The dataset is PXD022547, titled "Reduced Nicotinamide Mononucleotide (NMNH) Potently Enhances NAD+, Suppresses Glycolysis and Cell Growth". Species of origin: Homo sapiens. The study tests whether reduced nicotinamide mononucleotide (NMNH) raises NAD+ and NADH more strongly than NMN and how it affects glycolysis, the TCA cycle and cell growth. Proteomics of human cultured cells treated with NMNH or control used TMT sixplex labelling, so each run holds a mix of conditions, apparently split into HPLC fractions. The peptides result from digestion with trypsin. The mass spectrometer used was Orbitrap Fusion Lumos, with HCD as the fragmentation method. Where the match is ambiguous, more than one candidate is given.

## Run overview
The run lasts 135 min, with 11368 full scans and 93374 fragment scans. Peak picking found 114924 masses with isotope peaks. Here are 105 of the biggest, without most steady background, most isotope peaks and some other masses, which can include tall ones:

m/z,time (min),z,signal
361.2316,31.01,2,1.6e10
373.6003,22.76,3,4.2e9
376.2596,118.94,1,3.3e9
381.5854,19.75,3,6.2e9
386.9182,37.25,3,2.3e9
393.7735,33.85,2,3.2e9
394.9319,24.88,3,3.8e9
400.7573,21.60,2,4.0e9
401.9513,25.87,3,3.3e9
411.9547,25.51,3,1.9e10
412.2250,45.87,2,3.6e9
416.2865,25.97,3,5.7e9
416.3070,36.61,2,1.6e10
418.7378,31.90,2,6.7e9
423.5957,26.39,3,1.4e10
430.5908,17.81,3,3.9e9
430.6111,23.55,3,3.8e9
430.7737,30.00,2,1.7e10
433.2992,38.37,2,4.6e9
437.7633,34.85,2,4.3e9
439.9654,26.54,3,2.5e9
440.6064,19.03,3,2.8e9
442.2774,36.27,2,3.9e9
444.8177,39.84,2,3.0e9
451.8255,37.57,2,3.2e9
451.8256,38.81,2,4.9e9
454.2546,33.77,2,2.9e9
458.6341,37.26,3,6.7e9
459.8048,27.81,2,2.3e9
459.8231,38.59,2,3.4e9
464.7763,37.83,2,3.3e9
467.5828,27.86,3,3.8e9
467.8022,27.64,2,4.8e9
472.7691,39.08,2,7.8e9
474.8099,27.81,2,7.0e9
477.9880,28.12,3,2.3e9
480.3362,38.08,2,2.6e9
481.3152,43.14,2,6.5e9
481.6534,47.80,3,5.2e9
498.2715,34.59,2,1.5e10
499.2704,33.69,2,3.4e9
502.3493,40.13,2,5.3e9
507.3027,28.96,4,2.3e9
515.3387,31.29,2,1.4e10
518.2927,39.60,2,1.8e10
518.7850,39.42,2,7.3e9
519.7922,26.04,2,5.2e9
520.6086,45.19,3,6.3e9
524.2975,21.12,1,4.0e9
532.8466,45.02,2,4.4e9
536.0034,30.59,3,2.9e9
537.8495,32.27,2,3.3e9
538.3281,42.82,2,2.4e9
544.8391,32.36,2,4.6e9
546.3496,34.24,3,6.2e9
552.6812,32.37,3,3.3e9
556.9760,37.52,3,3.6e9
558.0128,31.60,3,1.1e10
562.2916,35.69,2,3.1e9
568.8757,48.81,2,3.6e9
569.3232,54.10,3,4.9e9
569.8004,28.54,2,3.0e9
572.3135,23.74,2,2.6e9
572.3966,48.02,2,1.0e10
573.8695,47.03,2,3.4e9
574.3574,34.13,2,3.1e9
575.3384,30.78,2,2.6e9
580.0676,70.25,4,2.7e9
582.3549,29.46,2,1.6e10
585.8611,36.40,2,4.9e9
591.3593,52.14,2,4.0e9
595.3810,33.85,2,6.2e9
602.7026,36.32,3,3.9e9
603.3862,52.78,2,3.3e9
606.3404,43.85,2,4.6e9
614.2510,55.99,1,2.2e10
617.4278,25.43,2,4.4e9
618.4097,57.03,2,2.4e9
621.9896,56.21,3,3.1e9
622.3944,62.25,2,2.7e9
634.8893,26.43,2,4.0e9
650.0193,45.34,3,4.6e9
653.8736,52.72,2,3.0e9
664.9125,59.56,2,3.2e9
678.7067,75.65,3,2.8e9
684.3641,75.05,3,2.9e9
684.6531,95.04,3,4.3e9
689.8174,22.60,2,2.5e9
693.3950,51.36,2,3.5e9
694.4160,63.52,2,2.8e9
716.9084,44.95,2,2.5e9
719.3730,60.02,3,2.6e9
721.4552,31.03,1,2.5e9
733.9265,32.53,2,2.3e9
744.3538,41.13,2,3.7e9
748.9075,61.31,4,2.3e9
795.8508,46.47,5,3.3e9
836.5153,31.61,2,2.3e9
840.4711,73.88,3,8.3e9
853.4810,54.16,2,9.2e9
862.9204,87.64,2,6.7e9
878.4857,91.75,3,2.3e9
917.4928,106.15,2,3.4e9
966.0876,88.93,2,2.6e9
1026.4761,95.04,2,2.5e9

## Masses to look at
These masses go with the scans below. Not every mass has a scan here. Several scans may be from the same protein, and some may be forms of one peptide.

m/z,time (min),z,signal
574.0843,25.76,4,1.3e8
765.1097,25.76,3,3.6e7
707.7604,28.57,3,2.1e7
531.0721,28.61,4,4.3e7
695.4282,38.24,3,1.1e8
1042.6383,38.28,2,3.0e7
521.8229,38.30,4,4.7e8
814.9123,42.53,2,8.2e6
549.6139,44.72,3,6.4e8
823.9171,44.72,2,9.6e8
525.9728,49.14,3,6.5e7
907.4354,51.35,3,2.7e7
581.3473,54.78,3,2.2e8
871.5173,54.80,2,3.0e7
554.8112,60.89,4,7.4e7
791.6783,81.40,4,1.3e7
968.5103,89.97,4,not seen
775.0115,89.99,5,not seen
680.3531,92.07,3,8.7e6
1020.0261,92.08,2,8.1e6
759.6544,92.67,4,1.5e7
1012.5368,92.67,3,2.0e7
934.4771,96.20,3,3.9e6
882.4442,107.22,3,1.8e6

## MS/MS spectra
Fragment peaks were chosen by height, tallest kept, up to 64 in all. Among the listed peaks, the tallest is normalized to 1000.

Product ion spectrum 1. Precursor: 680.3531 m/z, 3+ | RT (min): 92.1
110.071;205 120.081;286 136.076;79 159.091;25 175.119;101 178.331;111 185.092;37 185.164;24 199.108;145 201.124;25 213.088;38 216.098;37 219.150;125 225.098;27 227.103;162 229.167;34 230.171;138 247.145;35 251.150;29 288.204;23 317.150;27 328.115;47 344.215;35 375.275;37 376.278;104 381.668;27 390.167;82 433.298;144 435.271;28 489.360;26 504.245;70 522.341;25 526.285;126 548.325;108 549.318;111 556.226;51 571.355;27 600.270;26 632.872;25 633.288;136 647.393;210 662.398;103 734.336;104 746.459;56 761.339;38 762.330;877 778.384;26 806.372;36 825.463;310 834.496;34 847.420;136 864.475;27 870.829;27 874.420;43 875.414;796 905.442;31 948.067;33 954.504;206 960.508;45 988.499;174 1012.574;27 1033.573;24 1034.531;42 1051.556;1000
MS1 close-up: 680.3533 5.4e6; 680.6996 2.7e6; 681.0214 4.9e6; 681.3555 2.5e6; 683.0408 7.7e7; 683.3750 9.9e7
Marked peaks: F immonium (120.081), Y immonium (136.076), y1+ (175.119), internal PE-CO (199.108), internal PE (227.103), cleaved tag (230.171), y2+ (288.204), b1+ (344.215), internal PEY (390.167), y3+ (435.271), b2+ (504.245), y8++ (526.285), y4+ (549.318), b3+ (633.288), y5+ (662.398), a4+ (734.336), b4+ (762.330), y6+ (825.463), a5+ (847.420), b5+ (875.414), y7+ (954.504), a6+ (960.508), b6+ (988.499), y8-NH3+ (1034.531), y8+ (1051.556)
What it could be:
#1 (+229.16)-NC(+57.02)EELIPEYLNFIR, 99%

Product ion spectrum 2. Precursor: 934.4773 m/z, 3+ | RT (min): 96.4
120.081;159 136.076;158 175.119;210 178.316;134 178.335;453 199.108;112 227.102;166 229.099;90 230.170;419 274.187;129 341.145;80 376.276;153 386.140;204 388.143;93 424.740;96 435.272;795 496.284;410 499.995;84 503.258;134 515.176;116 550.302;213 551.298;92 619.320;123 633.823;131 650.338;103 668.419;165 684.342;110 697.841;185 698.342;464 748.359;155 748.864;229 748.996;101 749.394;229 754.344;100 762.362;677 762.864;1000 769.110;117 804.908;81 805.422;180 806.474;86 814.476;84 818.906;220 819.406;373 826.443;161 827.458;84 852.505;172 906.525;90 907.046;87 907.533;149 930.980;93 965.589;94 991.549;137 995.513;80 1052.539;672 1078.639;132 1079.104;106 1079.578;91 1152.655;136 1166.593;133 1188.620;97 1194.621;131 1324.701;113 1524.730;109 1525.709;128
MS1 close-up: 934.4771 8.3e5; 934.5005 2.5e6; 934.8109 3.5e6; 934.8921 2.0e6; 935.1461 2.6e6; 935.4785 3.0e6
Marked peaks: F immonium (120.081), Y immonium (136.076), y1+ (175.119), cleaved tag (230.170), y3+ (435.272), b6++ (496.284), y4+ (550.302), b9++ (697.841), b10++ (762.362), b10++ iso1 (762.864), b11++ (818.906), b11++ iso1 (819.406), y6+ (826.443), y8+ (1052.539)
What it could be:
#1 (+229.16)-RVFIMDNC(+57.02)EELIPEYLN(+0.98)FIR, 90%

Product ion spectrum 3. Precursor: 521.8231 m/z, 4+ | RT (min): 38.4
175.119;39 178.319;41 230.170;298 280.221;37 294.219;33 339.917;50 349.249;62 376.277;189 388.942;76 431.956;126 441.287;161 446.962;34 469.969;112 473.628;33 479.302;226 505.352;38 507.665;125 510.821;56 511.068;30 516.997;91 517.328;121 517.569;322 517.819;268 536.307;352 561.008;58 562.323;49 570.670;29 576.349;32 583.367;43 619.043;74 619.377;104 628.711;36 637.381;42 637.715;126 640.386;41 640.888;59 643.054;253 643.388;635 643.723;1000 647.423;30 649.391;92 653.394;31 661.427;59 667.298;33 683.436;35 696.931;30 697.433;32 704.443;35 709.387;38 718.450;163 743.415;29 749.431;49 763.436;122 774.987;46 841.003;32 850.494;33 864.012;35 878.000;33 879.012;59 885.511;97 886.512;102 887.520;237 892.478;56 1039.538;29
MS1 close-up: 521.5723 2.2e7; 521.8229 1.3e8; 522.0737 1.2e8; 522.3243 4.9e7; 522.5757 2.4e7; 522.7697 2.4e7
Marked peaks: cleaved tag (230.170), b1++ (294.219), b3+++ (349.249), y1+ (376.277), b5+++ (441.287), b6+++ (479.302), b7+++ (516.997), b7+++ iso1 (517.328), prec-NH3++++ (517.569), prec-NH3++++ iso1 (517.819), y2+ (536.307), y3+ (649.391), b5++ (661.427), b6++ (718.450), y8++ (749.431), y4+ (763.436), b7++ (774.987), y5+ (892.478), y6+ (1039.538)
What it could be:
#1 (+229.16)-K(+229.16)TK(+229.16)FENLC(+57.02)K(+229.16), 99%

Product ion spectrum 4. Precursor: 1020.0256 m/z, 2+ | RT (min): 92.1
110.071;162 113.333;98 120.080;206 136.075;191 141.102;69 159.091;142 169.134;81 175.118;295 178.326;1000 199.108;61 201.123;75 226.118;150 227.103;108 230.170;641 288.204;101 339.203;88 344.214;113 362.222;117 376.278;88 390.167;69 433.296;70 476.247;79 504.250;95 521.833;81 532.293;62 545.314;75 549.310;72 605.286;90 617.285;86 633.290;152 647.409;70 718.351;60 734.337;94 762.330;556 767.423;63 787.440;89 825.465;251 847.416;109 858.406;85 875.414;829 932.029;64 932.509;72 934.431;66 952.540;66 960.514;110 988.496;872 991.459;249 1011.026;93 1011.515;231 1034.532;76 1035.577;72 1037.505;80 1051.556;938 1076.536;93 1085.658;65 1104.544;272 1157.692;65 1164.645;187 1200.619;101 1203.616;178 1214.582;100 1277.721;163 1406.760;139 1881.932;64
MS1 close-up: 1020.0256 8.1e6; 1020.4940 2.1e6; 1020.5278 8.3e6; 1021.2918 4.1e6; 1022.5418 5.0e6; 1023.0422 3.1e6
Same neutral mass as scan 1, in a different charge state and at about the same time. The peaks in common include scan 1's b4+, b5+, b6+, y1+, y2+, y4+, y6+ and y8+.
Marked peaks: F immonium (120.080), Y immonium (136.075), y1+ (175.118), internal PE-CO (199.108), internal PE (227.103), cleaved tag (230.170), y2+ (288.204), b1+ (344.214), internal PEY (390.167), a2+ (476.247), b2+ (504.250), y4-NH3+ (532.293), y4+ (549.310), a3+ (605.286), b3+ (633.290), a4+ (734.337), b4+ (762.330), y6+ (825.465), a5+ (847.416), b5+ (875.414), b6+ (988.496), prec-H2O++ (1011.026), prec-NH3++ (1011.515), y8-NH3+ (1034.532), y8+ (1051.556), y9+ (1164.645), b8+ (1214.582), y10+ (1277.721), y11+ (1406.760)
What it could be:
#1 (+229.16)-NC(+57.02)EELIPEYLNFIR, 99%

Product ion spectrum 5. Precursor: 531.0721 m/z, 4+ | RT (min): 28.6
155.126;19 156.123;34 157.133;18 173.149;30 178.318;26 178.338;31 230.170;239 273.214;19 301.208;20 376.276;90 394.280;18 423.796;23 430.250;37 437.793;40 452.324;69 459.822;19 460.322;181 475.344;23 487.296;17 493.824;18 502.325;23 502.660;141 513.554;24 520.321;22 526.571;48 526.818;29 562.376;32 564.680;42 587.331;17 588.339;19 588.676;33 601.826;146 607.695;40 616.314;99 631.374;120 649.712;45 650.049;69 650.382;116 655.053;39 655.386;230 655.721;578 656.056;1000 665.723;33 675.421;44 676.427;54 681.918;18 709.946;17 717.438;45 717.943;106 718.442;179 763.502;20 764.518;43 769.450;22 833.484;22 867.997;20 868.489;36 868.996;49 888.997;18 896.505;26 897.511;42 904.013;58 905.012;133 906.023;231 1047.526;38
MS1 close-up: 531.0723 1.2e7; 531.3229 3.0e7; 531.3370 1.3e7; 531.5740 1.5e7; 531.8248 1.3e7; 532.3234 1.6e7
Marked peaks: cleaved tag (230.170), a1+ (273.214), b1+ (301.208), y1+ (376.276), b2+ (430.250), y4++ (460.322), y2+ (475.344), y7+++ (502.660), prec-H2O++++ (526.571), prec-NH3++++ (526.818), y3+ (562.376), y9+++ (564.680), b7++ (601.826), y10+++ (607.695), b4+ (616.314)
What it could be:
#1 (+229.16)-AEADK(+229.16)NDK(+229.16)SVK(+229.16), 99%

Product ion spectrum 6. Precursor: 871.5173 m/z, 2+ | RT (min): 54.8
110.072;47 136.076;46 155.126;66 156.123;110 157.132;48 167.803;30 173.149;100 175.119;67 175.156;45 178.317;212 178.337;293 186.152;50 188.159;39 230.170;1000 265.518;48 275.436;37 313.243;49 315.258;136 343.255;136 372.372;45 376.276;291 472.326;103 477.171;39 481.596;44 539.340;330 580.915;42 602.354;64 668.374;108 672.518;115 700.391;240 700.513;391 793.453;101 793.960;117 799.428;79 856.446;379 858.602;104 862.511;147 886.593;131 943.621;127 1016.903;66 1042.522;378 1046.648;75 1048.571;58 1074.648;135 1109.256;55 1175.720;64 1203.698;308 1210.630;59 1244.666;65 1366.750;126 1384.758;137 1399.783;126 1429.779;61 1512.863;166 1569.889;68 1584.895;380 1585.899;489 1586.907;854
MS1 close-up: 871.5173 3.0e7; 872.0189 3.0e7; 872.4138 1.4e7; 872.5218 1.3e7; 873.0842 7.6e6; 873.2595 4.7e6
Marked peaks: Y immonium (136.076), cleaved tag (230.170), a1+ (315.258), b1+ (343.255), y1+ (376.276), y2+ (539.340), b6++ (602.354), a2+ (672.518), y7++ (700.391), b2+ (700.513), y4+ (799.428), y5+ (856.446), a3+ (858.602), prec-H2O++ (862.511), b3+ (886.593), b4+ (943.621), y6+ (1042.522), b5+ (1074.648), b6+ (1203.698), b7+ (1366.750), y7+ (1399.783)
What it could be:
#1 (+229.16)-LK(+229.16)WGMEYK(+229.16), 99%

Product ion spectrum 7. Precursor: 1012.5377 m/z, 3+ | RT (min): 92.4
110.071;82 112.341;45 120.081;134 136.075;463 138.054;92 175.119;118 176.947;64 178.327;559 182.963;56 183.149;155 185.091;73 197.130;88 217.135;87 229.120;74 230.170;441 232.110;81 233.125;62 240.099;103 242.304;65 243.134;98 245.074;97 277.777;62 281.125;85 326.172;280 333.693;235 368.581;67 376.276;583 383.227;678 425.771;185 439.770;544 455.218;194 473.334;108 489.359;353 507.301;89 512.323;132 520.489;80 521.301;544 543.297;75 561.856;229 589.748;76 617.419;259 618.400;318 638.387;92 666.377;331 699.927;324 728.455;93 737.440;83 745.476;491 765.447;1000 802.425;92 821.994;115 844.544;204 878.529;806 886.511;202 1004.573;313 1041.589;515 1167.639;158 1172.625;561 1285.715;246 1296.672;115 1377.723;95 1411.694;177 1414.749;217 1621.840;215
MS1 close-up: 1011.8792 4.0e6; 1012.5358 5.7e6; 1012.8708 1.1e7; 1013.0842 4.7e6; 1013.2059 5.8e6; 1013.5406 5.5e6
Marked peaks: H immonium (110.071), Y immonium (136.075), internal EV (229.120), cleaved tag (230.170), internal LE (243.134), internal DE (245.074), internal PID (326.172), b4++ (333.693), y1+ (376.276), b5++ (383.227), b6++ (439.770), y2+ (489.359), b7++ (521.301), y3+ (617.419), b4+ (666.377), y4-NH3+ (728.455), y4+ (745.476), b5+ (765.447), y11-H2O++ (802.425), y5+ (844.544), b6+ (878.529), y6+ (1004.573), b7+ (1041.589), y7+ (1167.639), b8+ (1172.625), b9+ (1285.715), y8+ (1296.672), y9+ (1411.694), b10+ (1414.749), y11+ (1621.840)
What it could be:
#1 (+229.16)-HGLEVIYMIEPIDEYC(+57.02)VQQLK(+229.16), 99%

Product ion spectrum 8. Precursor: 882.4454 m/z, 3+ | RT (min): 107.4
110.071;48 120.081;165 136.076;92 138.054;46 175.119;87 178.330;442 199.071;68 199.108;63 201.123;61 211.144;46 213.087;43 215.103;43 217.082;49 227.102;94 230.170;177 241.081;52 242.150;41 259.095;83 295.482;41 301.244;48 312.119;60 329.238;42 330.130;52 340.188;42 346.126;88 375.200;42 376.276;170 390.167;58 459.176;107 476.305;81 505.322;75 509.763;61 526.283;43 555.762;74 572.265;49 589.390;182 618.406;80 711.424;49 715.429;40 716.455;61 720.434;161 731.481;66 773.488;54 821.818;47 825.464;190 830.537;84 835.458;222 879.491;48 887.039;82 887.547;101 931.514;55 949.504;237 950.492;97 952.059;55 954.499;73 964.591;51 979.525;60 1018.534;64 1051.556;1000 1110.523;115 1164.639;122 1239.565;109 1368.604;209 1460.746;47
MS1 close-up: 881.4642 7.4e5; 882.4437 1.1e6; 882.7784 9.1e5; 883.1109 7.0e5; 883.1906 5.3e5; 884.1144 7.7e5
Relative to scan 1, the neutral mass is about 606.28 Da heavier. Shared peaks include that scan's y1+, y6+, y7+, y8+ and y8++. Shifted by that mass: that scan's b1+ to 950.492 (b6+ here), b2+ to 1110.523 (b7+ here), b3+ to 1239.565 (b8+ here), b4+ to 1368.604 (b9+ here).
Marked peaks: F immonium (120.081), Y immonium (136.076), y1+ (175.119), internal PE-CO (199.108), internal IP (211.144), internal PE (227.102), cleaved tag (230.170), internal EE-H2O (241.081), internal EE (259.095), a1+ (301.244), b1+ (329.238), internal IPE (340.188), internal LNF (375.200), internal PEY (390.167), b2+ (476.305), y8++ (526.283), b3+ (589.390), b4+ (720.434), y6+ (825.464), b5+ (835.458), b6+ (950.492), y7+ (954.499), y8+ (1051.556), b7+ (1110.523), y9+ (1164.639), b8+ (1239.565), b9+ (1368.604)
What it could be:
#1 (+229.16)-VFIMDN(+0.98)C(+57.02)EELIPEYLNFIR, 99%

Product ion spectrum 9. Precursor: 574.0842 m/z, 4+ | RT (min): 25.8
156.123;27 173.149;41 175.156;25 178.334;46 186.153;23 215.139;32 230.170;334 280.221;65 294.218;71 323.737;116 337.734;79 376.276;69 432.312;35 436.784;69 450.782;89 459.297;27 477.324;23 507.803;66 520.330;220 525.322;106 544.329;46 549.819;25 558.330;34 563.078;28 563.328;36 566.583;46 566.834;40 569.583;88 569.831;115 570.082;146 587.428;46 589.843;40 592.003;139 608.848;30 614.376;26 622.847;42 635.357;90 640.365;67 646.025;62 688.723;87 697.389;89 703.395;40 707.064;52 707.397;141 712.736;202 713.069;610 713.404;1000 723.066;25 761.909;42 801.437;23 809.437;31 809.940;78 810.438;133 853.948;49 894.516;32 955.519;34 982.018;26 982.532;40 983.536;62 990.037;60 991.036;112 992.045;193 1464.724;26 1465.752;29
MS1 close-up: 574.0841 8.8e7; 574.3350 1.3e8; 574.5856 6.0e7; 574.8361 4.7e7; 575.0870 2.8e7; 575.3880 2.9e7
Marked peaks: cleaved tag (230.170), b1++ (294.218), b2++ (337.734), y1+ (376.276), b4++ (450.782), b5++ (507.803), y3+ (520.330), y6++ (525.322), internal EGK(+229.16) (544.329), b6-NH3++ (549.819), b6++ (558.330), prec-H2O++++ (569.583), prec-NH3++++ (569.831), prec-NH3++++ iso1 (570.082), b1+ (587.428), y7++ (589.843), b10+++ (592.003), b7++ (622.847), y4+ (635.357), y8++ (640.365), y9++ (697.389), y10++ (761.909), y11-H2O++ (801.437), y11++ (810.438), y12++ (853.948)
What it could be:
#1 (+229.16)-K(+229.16)SPENTEGK(+229.16)DGSK(+229.16), 99%

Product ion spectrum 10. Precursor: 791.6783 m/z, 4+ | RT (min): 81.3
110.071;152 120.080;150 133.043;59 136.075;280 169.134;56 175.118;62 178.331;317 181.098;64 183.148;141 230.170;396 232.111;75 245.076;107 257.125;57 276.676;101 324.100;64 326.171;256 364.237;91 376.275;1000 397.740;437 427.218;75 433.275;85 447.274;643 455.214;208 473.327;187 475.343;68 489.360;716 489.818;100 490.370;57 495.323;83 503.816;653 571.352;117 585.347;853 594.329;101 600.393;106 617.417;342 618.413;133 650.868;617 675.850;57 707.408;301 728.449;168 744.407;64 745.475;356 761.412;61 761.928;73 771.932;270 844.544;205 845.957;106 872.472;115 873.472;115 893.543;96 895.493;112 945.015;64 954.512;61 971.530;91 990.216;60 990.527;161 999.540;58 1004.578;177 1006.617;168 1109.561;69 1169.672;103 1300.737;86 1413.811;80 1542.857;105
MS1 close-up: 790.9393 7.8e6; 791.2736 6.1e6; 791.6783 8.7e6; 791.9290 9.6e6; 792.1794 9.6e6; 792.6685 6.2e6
Relative to scan 7, the neutral mass is about 128.09 Da heavier. Recurring here: scan 7's y1+, y2+, y3+, y4+, y5+ and y6+. Shifted by that mass, divided by the ion's charge: that scan's b4++ to 397.740 (b5++ here), b5+ to 893.543 (b6+ here), b5++ to 447.274 (b6++ here), b6+ to 1006.617 (b7+ here), b6++ to 503.816 (b7++ here).
Marked peaks: H immonium (110.071), C(cam) immonium (133.043), Y immonium (136.075), cleaved tag (230.170), internal DE (245.076), internal QQ (257.125), b3++ (276.676), internal YC(+57.02) (324.100), internal PID (326.171), y1+ (376.275), b5++ (397.740), b6++ (447.274), internal EPID (455.214), y2+ (489.360), b2+ (495.323), b7++ (503.816), b8++ (585.347), y3-NH3+ (600.393), y3+ (617.417), b9++ (650.868), b10++ (707.408), y4-NH3+ (728.449), y4+ (745.475), b11++ (771.932), y5+ (844.544), b6+ (893.543), b15-NH3++ (990.527), y6+ (1004.578), b7+ (1006.617), b9+ (1300.737), b10+ (1413.811), b11+ (1542.857)
What it could be:
#1 (+229.16)-KHGLEVIYMIEPIDEYC(+57.02)VQQLK(+229.16), 75%
#2 K(+229.16)HGLEVIYMIEPIDEYC(+57.02)VQQLK(+229.16), 25%

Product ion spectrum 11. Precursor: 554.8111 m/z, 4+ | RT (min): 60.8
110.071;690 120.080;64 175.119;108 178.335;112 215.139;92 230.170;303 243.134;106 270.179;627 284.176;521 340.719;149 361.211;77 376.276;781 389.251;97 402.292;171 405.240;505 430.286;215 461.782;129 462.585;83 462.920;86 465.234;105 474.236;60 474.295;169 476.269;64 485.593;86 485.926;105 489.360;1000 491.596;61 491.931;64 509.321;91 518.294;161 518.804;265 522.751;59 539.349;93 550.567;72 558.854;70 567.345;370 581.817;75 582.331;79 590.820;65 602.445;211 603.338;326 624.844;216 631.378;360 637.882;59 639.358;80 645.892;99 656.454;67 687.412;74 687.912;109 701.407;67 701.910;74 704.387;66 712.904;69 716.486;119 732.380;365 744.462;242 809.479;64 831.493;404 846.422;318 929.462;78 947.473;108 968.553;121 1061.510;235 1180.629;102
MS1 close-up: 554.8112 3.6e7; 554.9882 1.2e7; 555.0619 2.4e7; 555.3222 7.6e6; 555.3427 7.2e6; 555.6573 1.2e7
Marked peaks: H immonium (110.071), y1+ (175.119), internal TL (215.139), cleaved tag (230.170), internal LE (243.134), b2++ (284.176), b3++ (340.719), y3+ (389.251), a1+ (402.292), b4++ (405.240), b1+ (430.286), b5++ (461.782), b9+++ (462.585), b9+++ iso1 (462.920), y8-NH3++ (476.269), b10+++ (491.596), b10+++ iso1 (491.931), y4+ (518.294), b6++ (518.804), a2+ (539.349), b2+ (567.345), y10-H2O++ (581.817), y10++ (590.820), b8++ (624.844), y5+ (631.378), y12++ (704.387), y6+ (744.462), b4+ (809.479), y7+ (831.493), y8+ (968.553), y10+ (1180.629)
What it could be:
#1 (+229.16)-K(+72.02)HLEINPDHSIIETLR, 75%

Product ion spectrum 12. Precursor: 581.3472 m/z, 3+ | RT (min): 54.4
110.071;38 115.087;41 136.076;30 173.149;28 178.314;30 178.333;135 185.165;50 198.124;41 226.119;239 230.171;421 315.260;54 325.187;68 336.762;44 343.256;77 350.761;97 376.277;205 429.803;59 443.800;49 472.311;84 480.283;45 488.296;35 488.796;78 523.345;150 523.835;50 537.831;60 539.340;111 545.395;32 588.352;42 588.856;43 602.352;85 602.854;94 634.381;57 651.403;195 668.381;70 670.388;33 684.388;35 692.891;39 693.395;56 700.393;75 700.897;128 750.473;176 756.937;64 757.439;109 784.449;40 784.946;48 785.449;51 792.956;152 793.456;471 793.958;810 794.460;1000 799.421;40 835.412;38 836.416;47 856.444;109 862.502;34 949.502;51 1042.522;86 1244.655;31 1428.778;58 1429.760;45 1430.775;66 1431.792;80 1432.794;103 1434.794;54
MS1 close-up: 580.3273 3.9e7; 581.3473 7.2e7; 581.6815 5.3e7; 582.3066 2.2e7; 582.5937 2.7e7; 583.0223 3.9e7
Same neutral mass as scan 6, at another charge and at about the same time. Recurring here: that scan's b1+, b6++, y1+, y2+, y4+, y5+, y6+ and y7++.
Marked peaks: Y immonium (136.076), cleaved tag (230.171), a1+ (315.260), b1+ (343.256), b2++ (350.761), y1+ (376.277), b3++ (443.800), b4++ (472.311), b5++ (537.831), y2+ (539.340), b6++ (602.352), b6++ iso1 (602.854), y3+ (668.381), y7++ (700.393), y7++ iso1 (700.897), y4+ (799.421), y5+ (856.444), y6+ (1042.522)
What it could be:
#1 (+229.16)-LK(+229.16)WGMEYK(+229.16), 99%

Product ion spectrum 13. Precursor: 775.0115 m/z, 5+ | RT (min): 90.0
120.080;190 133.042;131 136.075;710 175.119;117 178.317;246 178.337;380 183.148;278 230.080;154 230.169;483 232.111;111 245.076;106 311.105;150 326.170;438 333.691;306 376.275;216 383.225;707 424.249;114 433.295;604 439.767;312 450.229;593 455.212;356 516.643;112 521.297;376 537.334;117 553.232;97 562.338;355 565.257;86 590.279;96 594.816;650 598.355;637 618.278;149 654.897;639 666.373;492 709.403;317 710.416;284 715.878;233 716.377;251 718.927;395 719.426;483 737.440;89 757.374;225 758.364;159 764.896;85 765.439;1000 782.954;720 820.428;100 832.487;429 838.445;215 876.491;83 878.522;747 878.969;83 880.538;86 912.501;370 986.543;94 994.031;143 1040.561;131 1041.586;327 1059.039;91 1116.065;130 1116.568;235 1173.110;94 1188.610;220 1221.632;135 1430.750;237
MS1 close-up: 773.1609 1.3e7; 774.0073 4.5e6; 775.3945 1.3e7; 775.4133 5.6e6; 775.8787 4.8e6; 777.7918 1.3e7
Relative to scan 7, this peptide measures about 835.43 Da heavier. Recurring here: that scan's b4++, b5+, b5++, b6+, b6++, b7+, b7++ and y1+.
Marked peaks: F immonium (120.080), C(cam) immonium (133.042), Y immonium (136.075), cleaved tag (230.169), internal DE (245.076), internal YM(+15.99) (311.105), internal PID (326.170), b4++ (333.691), y1+ (376.275), b5++ (383.225), b2+ (424.249), y2+ (433.295), b6++ (439.767), internal EPID (455.212), b7++ (521.297), b3+ (537.334), internal YM(+15.99)IE (553.232), y3+ (562.338), b8++ (594.816), y6++ (598.355), internal PIDEY (618.278), y7++ (654.897), b4+ (666.373), y4+ (709.403), y8-NH3++ (710.416), b10++ (715.878), b10++ iso1 (716.377), y8++ (718.927), y8++ iso1 (719.426), b5+ (765.439), y9++ (782.954), y5-H2O+ (820.428), y10++ (832.487), y5+ (838.445), b6+ (878.522), y11++ (912.501), y12++ (994.031), b7+ (1041.586), y14++ (1116.065), y14++ iso1 (1116.568), b8+ (1188.610), b10+ (1430.750)
What it could be:
#1 (+229.16)-HGLEVIYM(+15.99)IEPIDEYC(+57.02)VQQLK(+229.16)EFEGK(+229.16), 99%

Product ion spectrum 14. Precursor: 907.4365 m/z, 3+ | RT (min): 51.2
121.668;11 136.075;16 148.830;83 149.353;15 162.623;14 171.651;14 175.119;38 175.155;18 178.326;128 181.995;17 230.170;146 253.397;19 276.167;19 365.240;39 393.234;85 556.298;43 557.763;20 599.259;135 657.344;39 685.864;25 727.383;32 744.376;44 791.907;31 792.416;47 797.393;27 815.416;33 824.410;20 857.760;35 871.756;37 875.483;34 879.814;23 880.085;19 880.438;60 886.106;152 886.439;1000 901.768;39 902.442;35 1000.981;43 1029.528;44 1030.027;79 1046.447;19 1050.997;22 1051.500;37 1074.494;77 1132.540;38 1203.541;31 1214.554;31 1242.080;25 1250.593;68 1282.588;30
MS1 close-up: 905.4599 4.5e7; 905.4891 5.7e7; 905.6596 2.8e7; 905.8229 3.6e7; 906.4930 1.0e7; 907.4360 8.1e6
Marked peaks: Y immonium (136.075), y1+ (175.119), cleaved tag (230.170), y2+ (276.167), a1+ (365.240), b1+ (393.234), b2+ (556.298), y4+ (599.259), b3+ (657.344), y9++ (685.864), b4+ (744.376), b5+ (815.416), prec-CH4SO+++ (886.106), prec-NH3+++ (901.768), b6+ (902.442), b8+ (1074.494), b9+ (1203.541), b17-NH3++ (1214.554)
What it could be:
#1 (+229.16)-YYTSASGDEM(+15.99)VSLK(+229.16)DYC(+57.02)TR, 99%

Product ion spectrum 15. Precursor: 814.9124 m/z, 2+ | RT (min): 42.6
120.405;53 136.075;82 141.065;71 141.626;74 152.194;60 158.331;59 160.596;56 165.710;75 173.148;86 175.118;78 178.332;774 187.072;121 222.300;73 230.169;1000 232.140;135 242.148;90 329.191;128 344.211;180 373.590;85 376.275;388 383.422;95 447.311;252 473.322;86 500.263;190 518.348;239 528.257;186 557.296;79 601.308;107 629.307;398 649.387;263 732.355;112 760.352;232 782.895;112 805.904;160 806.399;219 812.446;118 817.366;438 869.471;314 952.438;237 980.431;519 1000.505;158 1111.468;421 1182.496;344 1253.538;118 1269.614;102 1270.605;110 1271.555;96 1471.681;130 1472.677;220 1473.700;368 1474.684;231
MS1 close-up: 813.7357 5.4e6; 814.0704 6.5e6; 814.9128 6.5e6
Marked peaks: Y immonium (136.075), cleaved tag (230.169), y1+ (376.275), y2+ (447.311), a3+ (500.263), y3+ (518.348), b3+ (528.257), a4+ (601.308), b4+ (629.307), y4+ (649.387), a5+ (732.355), b5+ (760.352), prec-H2O++ (805.904), prec-NH3++ (806.399), y5+ (812.446), b6+ (817.366), y6+ (869.471), a7+ (952.438), b7+ (980.431), y7+ (1000.505), b8+ (1111.468), b9+ (1182.496), b10+ (1253.538)
What it could be:
#1 (+229.16)-D(-18.01)NSTMGYMAAK(+229.16), 50%
#2 (+229.16)-DNS(-18.01)TMGYMAAK(+229.16), 30%
#3 (+229.16)-DNST(-18.01)MGYMAAK(+229.16), 5%

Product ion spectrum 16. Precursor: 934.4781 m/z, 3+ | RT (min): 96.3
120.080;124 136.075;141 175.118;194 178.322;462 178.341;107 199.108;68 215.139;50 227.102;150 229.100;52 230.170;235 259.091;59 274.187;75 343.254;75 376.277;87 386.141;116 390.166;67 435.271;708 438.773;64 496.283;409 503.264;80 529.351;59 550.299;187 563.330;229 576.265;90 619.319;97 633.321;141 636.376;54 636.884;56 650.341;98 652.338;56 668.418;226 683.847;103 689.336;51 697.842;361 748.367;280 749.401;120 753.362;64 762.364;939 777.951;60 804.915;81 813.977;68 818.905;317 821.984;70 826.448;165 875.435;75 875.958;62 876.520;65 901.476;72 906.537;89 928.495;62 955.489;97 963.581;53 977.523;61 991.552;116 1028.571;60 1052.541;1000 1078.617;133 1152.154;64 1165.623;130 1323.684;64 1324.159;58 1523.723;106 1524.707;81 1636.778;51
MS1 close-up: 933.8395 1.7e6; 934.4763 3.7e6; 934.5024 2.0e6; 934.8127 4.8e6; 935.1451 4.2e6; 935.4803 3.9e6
Same precursor as scan 2 and at about the same time. Recurring here: that scan's b9++, b10++, b11++, y1+, y3+, y4+, y6+ and y8+.
Marked peaks: F immonium (120.080), Y immonium (136.075), y1+ (175.118), internal PE-CO (199.108), internal PE (227.102), cleaved tag (230.170), internal EE (259.091), internal PEY (390.166), y3+ (435.271), b5++ (438.773), b6++ (496.283), y4+ (550.299), b8++ (633.321), b9-NH3++ (689.336), b9++ (697.842), b10-H2O++ (753.362), b10++ (762.364), b11++ (818.905), y6+ (826.448), y7+ (955.489), b6+ (991.552), y8+ (1052.541), y9+ (1165.623), b10+ (1523.723)
What it could be:
#1 (+229.16)-RVFIMDNC(+57.02)EELIPEYLN(+0.98)FIR, 99%

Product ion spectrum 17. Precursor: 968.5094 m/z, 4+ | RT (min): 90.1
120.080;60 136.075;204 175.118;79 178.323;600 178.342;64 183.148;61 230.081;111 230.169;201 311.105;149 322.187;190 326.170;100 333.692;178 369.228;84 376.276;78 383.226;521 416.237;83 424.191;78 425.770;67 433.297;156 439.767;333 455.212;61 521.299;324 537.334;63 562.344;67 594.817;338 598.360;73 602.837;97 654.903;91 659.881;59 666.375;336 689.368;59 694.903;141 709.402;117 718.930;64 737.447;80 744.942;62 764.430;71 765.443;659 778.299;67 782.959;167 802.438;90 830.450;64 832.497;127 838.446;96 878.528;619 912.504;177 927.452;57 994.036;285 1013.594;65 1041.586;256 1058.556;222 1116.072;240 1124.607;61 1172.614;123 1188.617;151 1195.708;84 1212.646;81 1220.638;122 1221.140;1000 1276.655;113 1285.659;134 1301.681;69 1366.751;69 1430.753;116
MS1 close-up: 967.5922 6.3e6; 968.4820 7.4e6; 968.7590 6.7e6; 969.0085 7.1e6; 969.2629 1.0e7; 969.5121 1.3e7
Same neutral mass as scan 13, in a different charge state and at about the same time. Shared peaks include that scan's y6++, y7++, y8++, y9++, y10++, y11++, y12++ and y14++.
Marked peaks: F immonium (120.080), Y immonium (136.075), cleaved tag (230.169), internal YM(+15.99) (311.105), internal PID (326.170), b4++ (333.692), y1+ (376.276), b5++ (383.226), internal IYM(+15.99) (424.191), y2+ (433.297), b6++ (439.767), internal EPID (455.212), b7++ (521.299), b3+ (537.334), y3+ (562.344), b8++ (594.817), y6++ (598.360), y7++ (654.903), b4+ (666.375), y4+ (709.402), y8++ (718.930), a5+ (737.447), b5+ (765.443), y9++ (782.959), y10++ (832.497), y5+ (838.446), b6+ (878.528), y11++ (912.504), y12++ (994.036), a7+ (1013.594), b7+ (1041.586), y13++ (1058.556), y14++ (1116.072), y15++ (1172.614), b8+ (1188.617), y6+ (1195.708), y16++ (1221.140), y17-H2O++ (1276.655), y17++ (1285.659), b10-CH4SO+ (1366.751), b10+ (1430.753)
What it could be:
#1 (+229.16)-HGLEVIYM(+15.99)IEPIDEYC(+57.02)VQQLK(+229.16)EFEGK(+229.16), 99%

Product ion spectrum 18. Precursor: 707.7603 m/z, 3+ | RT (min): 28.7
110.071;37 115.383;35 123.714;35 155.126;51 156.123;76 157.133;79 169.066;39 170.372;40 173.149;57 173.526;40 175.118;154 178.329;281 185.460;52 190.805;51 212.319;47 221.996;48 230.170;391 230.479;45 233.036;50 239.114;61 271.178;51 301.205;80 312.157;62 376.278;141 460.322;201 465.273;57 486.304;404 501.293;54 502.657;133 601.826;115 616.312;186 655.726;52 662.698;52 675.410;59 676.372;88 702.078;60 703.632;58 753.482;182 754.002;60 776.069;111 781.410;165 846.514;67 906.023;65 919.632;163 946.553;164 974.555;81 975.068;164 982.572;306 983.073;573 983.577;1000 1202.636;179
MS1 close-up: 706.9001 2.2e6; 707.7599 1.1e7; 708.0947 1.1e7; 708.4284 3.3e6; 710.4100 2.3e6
The same neutral mass as scan 5, at another charge and at about the same time. The peaks in common include that scan's b1+, b4+, b7++, y1+ and y4++.
Marked peaks: cleaved tag (230.170), b1+ (301.205), y1+ (376.278), y4++ (460.322), b3+ (501.293), b7++ (601.826), b4+ (616.312), prec-NH3+++ (702.078), y7++ (753.482), y9++ (846.514), y4+ (919.632), b7+ (1202.636)
What it could be:
#1 (+229.16)-AEADK(+229.16)NDK(+229.16)SVK(+229.16), 99%

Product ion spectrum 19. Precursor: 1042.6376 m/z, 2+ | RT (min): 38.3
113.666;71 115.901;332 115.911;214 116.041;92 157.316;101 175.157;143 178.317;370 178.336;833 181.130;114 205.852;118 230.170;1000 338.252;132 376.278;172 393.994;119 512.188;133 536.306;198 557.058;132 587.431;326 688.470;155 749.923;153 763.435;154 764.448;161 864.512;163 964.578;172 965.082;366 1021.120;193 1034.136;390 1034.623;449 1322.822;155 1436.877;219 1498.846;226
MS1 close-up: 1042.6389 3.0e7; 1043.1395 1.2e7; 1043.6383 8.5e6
The same neutral mass as scan 3, at another charge and at about the same time. The peaks in common include scan 3's y1+, y2+ and y4+.
Marked peaks: cleaved tag (230.170), y1+ (376.278), y2+ (536.306), b1+ (587.431), b2+ (688.470), y4+ (763.435), prec-NH3++ (1034.136)
What it could be:
#1 (+229.16)-K(+229.16)TK(+229.16)FENLC(+57.02)K(+229.16), 99%

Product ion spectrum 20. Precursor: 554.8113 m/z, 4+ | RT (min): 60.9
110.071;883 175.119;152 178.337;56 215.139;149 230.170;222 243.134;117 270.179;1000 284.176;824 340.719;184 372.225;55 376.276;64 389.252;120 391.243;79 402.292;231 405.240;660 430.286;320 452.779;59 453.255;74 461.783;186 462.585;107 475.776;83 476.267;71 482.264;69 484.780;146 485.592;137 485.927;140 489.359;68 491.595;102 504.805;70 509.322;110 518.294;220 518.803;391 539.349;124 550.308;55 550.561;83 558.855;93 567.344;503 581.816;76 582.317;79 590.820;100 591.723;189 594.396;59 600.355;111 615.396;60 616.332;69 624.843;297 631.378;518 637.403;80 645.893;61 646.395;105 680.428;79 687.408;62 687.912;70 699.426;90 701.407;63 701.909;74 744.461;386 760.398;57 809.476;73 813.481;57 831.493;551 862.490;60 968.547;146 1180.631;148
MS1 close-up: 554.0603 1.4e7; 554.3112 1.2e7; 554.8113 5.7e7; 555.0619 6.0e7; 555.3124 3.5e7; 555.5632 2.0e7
Marked peaks: H immonium (110.071), y1+ (175.119), internal TL (215.139), cleaved tag (230.170), internal LE (243.134), b2++ (284.176), b3++ (340.719), y3-NH3+ (372.225), y3+ (389.252), a1+ (402.292), b4++ (405.240), b1+ (430.286), b5-H2O++ (452.779), b5++ (461.783), b9+++ (462.585), y8-H2O++ (475.776), y8-NH3++ (476.267), y8++ (484.780), b10+++ (491.595), y4+ (518.294), b6++ (518.803), a2+ (539.349), prec-H2O++++ (550.308), prec-H2O++++ iso1 (550.561), b2+ (567.344), y10-H2O++ (581.816), y10-H2O++ iso1 (582.317), y10++ (590.820), b8-NH3++ (616.332), b8++ (624.843), y5+ (631.378), b3+ (680.428), y6+ (744.461), y13-NH3++ (760.398), b4+ (809.476), y7-H2O+ (813.481), y7+ (831.493), y8+ (968.547), y10+ (1180.631)
What it could be:
#1 (+229.16)-K(+72.02)HLEINPDHSIIETLR, 75%

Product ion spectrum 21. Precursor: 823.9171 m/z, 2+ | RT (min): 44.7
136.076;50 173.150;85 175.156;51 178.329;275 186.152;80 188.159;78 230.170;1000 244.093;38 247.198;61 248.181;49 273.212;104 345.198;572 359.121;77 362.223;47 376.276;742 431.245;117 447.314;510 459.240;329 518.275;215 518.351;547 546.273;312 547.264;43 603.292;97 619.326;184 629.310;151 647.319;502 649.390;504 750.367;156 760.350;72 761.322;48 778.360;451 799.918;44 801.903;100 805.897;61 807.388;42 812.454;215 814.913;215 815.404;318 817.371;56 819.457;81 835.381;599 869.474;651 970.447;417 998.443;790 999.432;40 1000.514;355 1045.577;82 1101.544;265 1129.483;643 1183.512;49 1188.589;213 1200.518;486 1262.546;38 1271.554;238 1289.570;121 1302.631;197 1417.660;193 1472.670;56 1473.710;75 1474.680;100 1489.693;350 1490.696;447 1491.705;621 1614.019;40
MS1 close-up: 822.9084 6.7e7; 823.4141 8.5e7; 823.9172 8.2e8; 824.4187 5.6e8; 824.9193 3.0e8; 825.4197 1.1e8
Marked peaks: Y immonium (136.076), cleaved tag (230.170), b1+ (345.198), y1+ (376.276), a2+ (431.245), y2+ (447.314), b2+ (459.240), a3+ (518.275), y3+ (518.351), b3+ (546.273), a4+ (619.326), b4-H2O+ (629.310), b4+ (647.319), y4+ (649.390), a5+ (750.367), b5-H2O+ (760.350), b5+ (778.360), a6+ (807.388), y5+ (812.454), prec-H2O++ (814.913), prec-NH3++ (815.404), b6-H2O+ (817.371), b6+ (835.381), y6+ (869.474), a7+ (970.447), b7+ (998.443), y7+ (1000.514), b8+ (1129.483), y9+ (1188.589), b9+ (1200.518), b10+ (1271.554), y10+ (1302.631)
What it could be:
#1 (+229.16)-DNSTMGYMAAK(+229.16), 99%

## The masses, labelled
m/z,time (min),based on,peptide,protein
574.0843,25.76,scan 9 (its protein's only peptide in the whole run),(+229.16)-K(+229.16)SPENTEGK(+229.16)DGSK(+229.16),HMGN3 (rests on one peptide)
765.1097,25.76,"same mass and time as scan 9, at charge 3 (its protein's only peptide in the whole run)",(+229.16)-K(+229.16)SPENTEGK(+229.16)DGSK(+229.16),HMGN3 (rests on one peptide)
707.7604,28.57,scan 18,(+229.16)-AEADK(+229.16)NDK(+229.16)SVK(+229.16),HSP90AA1
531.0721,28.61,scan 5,(+229.16)-AEADK(+229.16)NDK(+229.16)SVK(+229.16),HSP90AA1
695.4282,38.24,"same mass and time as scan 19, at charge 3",(+229.16)-K(+229.16)TK(+229.16)FENLC(+57.02)K(+229.16),HSP90AA1 (or a close relative)
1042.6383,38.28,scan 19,(+229.16)-K(+229.16)TK(+229.16)FENLC(+57.02)K(+229.16),HSP90AA1 (or a close relative)
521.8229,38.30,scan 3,(+229.16)-K(+229.16)TK(+229.16)FENLC(+57.02)K(+229.16),HSP90AA1 (or a close relative)
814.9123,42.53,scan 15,(+229.16)-D(-18.01)NSTMGYMAAK(+229.16) (site uncertain),HSP90AA1
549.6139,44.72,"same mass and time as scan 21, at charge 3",(+229.16)-DNSTMGYMAAK(+229.16),HSP90AA1
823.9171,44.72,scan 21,(+229.16)-DNSTMGYMAAK(+229.16),HSP90AA1
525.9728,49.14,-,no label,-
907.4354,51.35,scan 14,(+229.16)-YYTSASGDEM(+15.99)VSLK(+229.16)DYC(+57.02)TR,HSP90AA1
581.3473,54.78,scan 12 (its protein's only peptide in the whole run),(+229.16)-LK(+229.16)WGMEYK(+229.16),SNRPF (rests on one peptide)
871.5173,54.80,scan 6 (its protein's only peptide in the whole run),(+229.16)-LK(+229.16)WGMEYK(+229.16),SNRPF (rests on one peptide)
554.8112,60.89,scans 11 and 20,(+229.16)-K(+72.02)HLEINPDHSIIETLR (uncertain),"HSP90AA1, if the peptide is right"
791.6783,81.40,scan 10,(+229.16)-KHGLEVIYMIEPIDEYC(+57.02)VQQLK(+229.16) (site uncertain),HSP90AA1
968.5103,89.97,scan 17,(+229.16)-HGLEVIYM(+15.99)IEPIDEYC(+57.02)VQQLK(+229.16)EFEGK(+229.16),HSP90AA1
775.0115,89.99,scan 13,(+229.16)-HGLEVIYM(+15.99)IEPIDEYC(+57.02)VQQLK(+229.16)EFEGK(+229.16),HSP90AA1
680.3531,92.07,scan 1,(+229.16)-NC(+57.02)EELIPEYLNFIR,HSP90AA1 (or a close relative)
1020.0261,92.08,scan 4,(+229.16)-NC(+57.02)EELIPEYLNFIR,HSP90AA1 (or a close relative)
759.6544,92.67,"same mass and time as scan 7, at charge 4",(+229.16)-HGLEVIYMIEPIDEYC(+57.02)VQQLK(+229.16),HSP90AA1
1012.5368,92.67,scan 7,(+229.16)-HGLEVIYMIEPIDEYC(+57.02)VQQLK(+229.16),HSP90AA1
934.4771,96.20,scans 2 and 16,(+229.16)-RVFIMDNC(+57.02)EELIPEYLN(+0.98)FIR,HSP90AA1
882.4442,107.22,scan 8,(+229.16)-VFIMDN(+0.98)C(+57.02)EELIPEYLNFIR,HSP90AA1

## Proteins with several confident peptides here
- Scans 1, 2, 3, 4, 5, 7, 8, 10, 13, 14, 15, 16, 17, 18, 19 and 21: 10 peptides of Heat shock protein HSP 90-alpha (HSP90AA1, P07900). These scans cover residues 367-386, 465-483, 513-539, 565-573, 621-631 and 650-660 of its 732 residues. 2 of the peptides could also come from a close relative. Scans 11 and 20 may belong here too.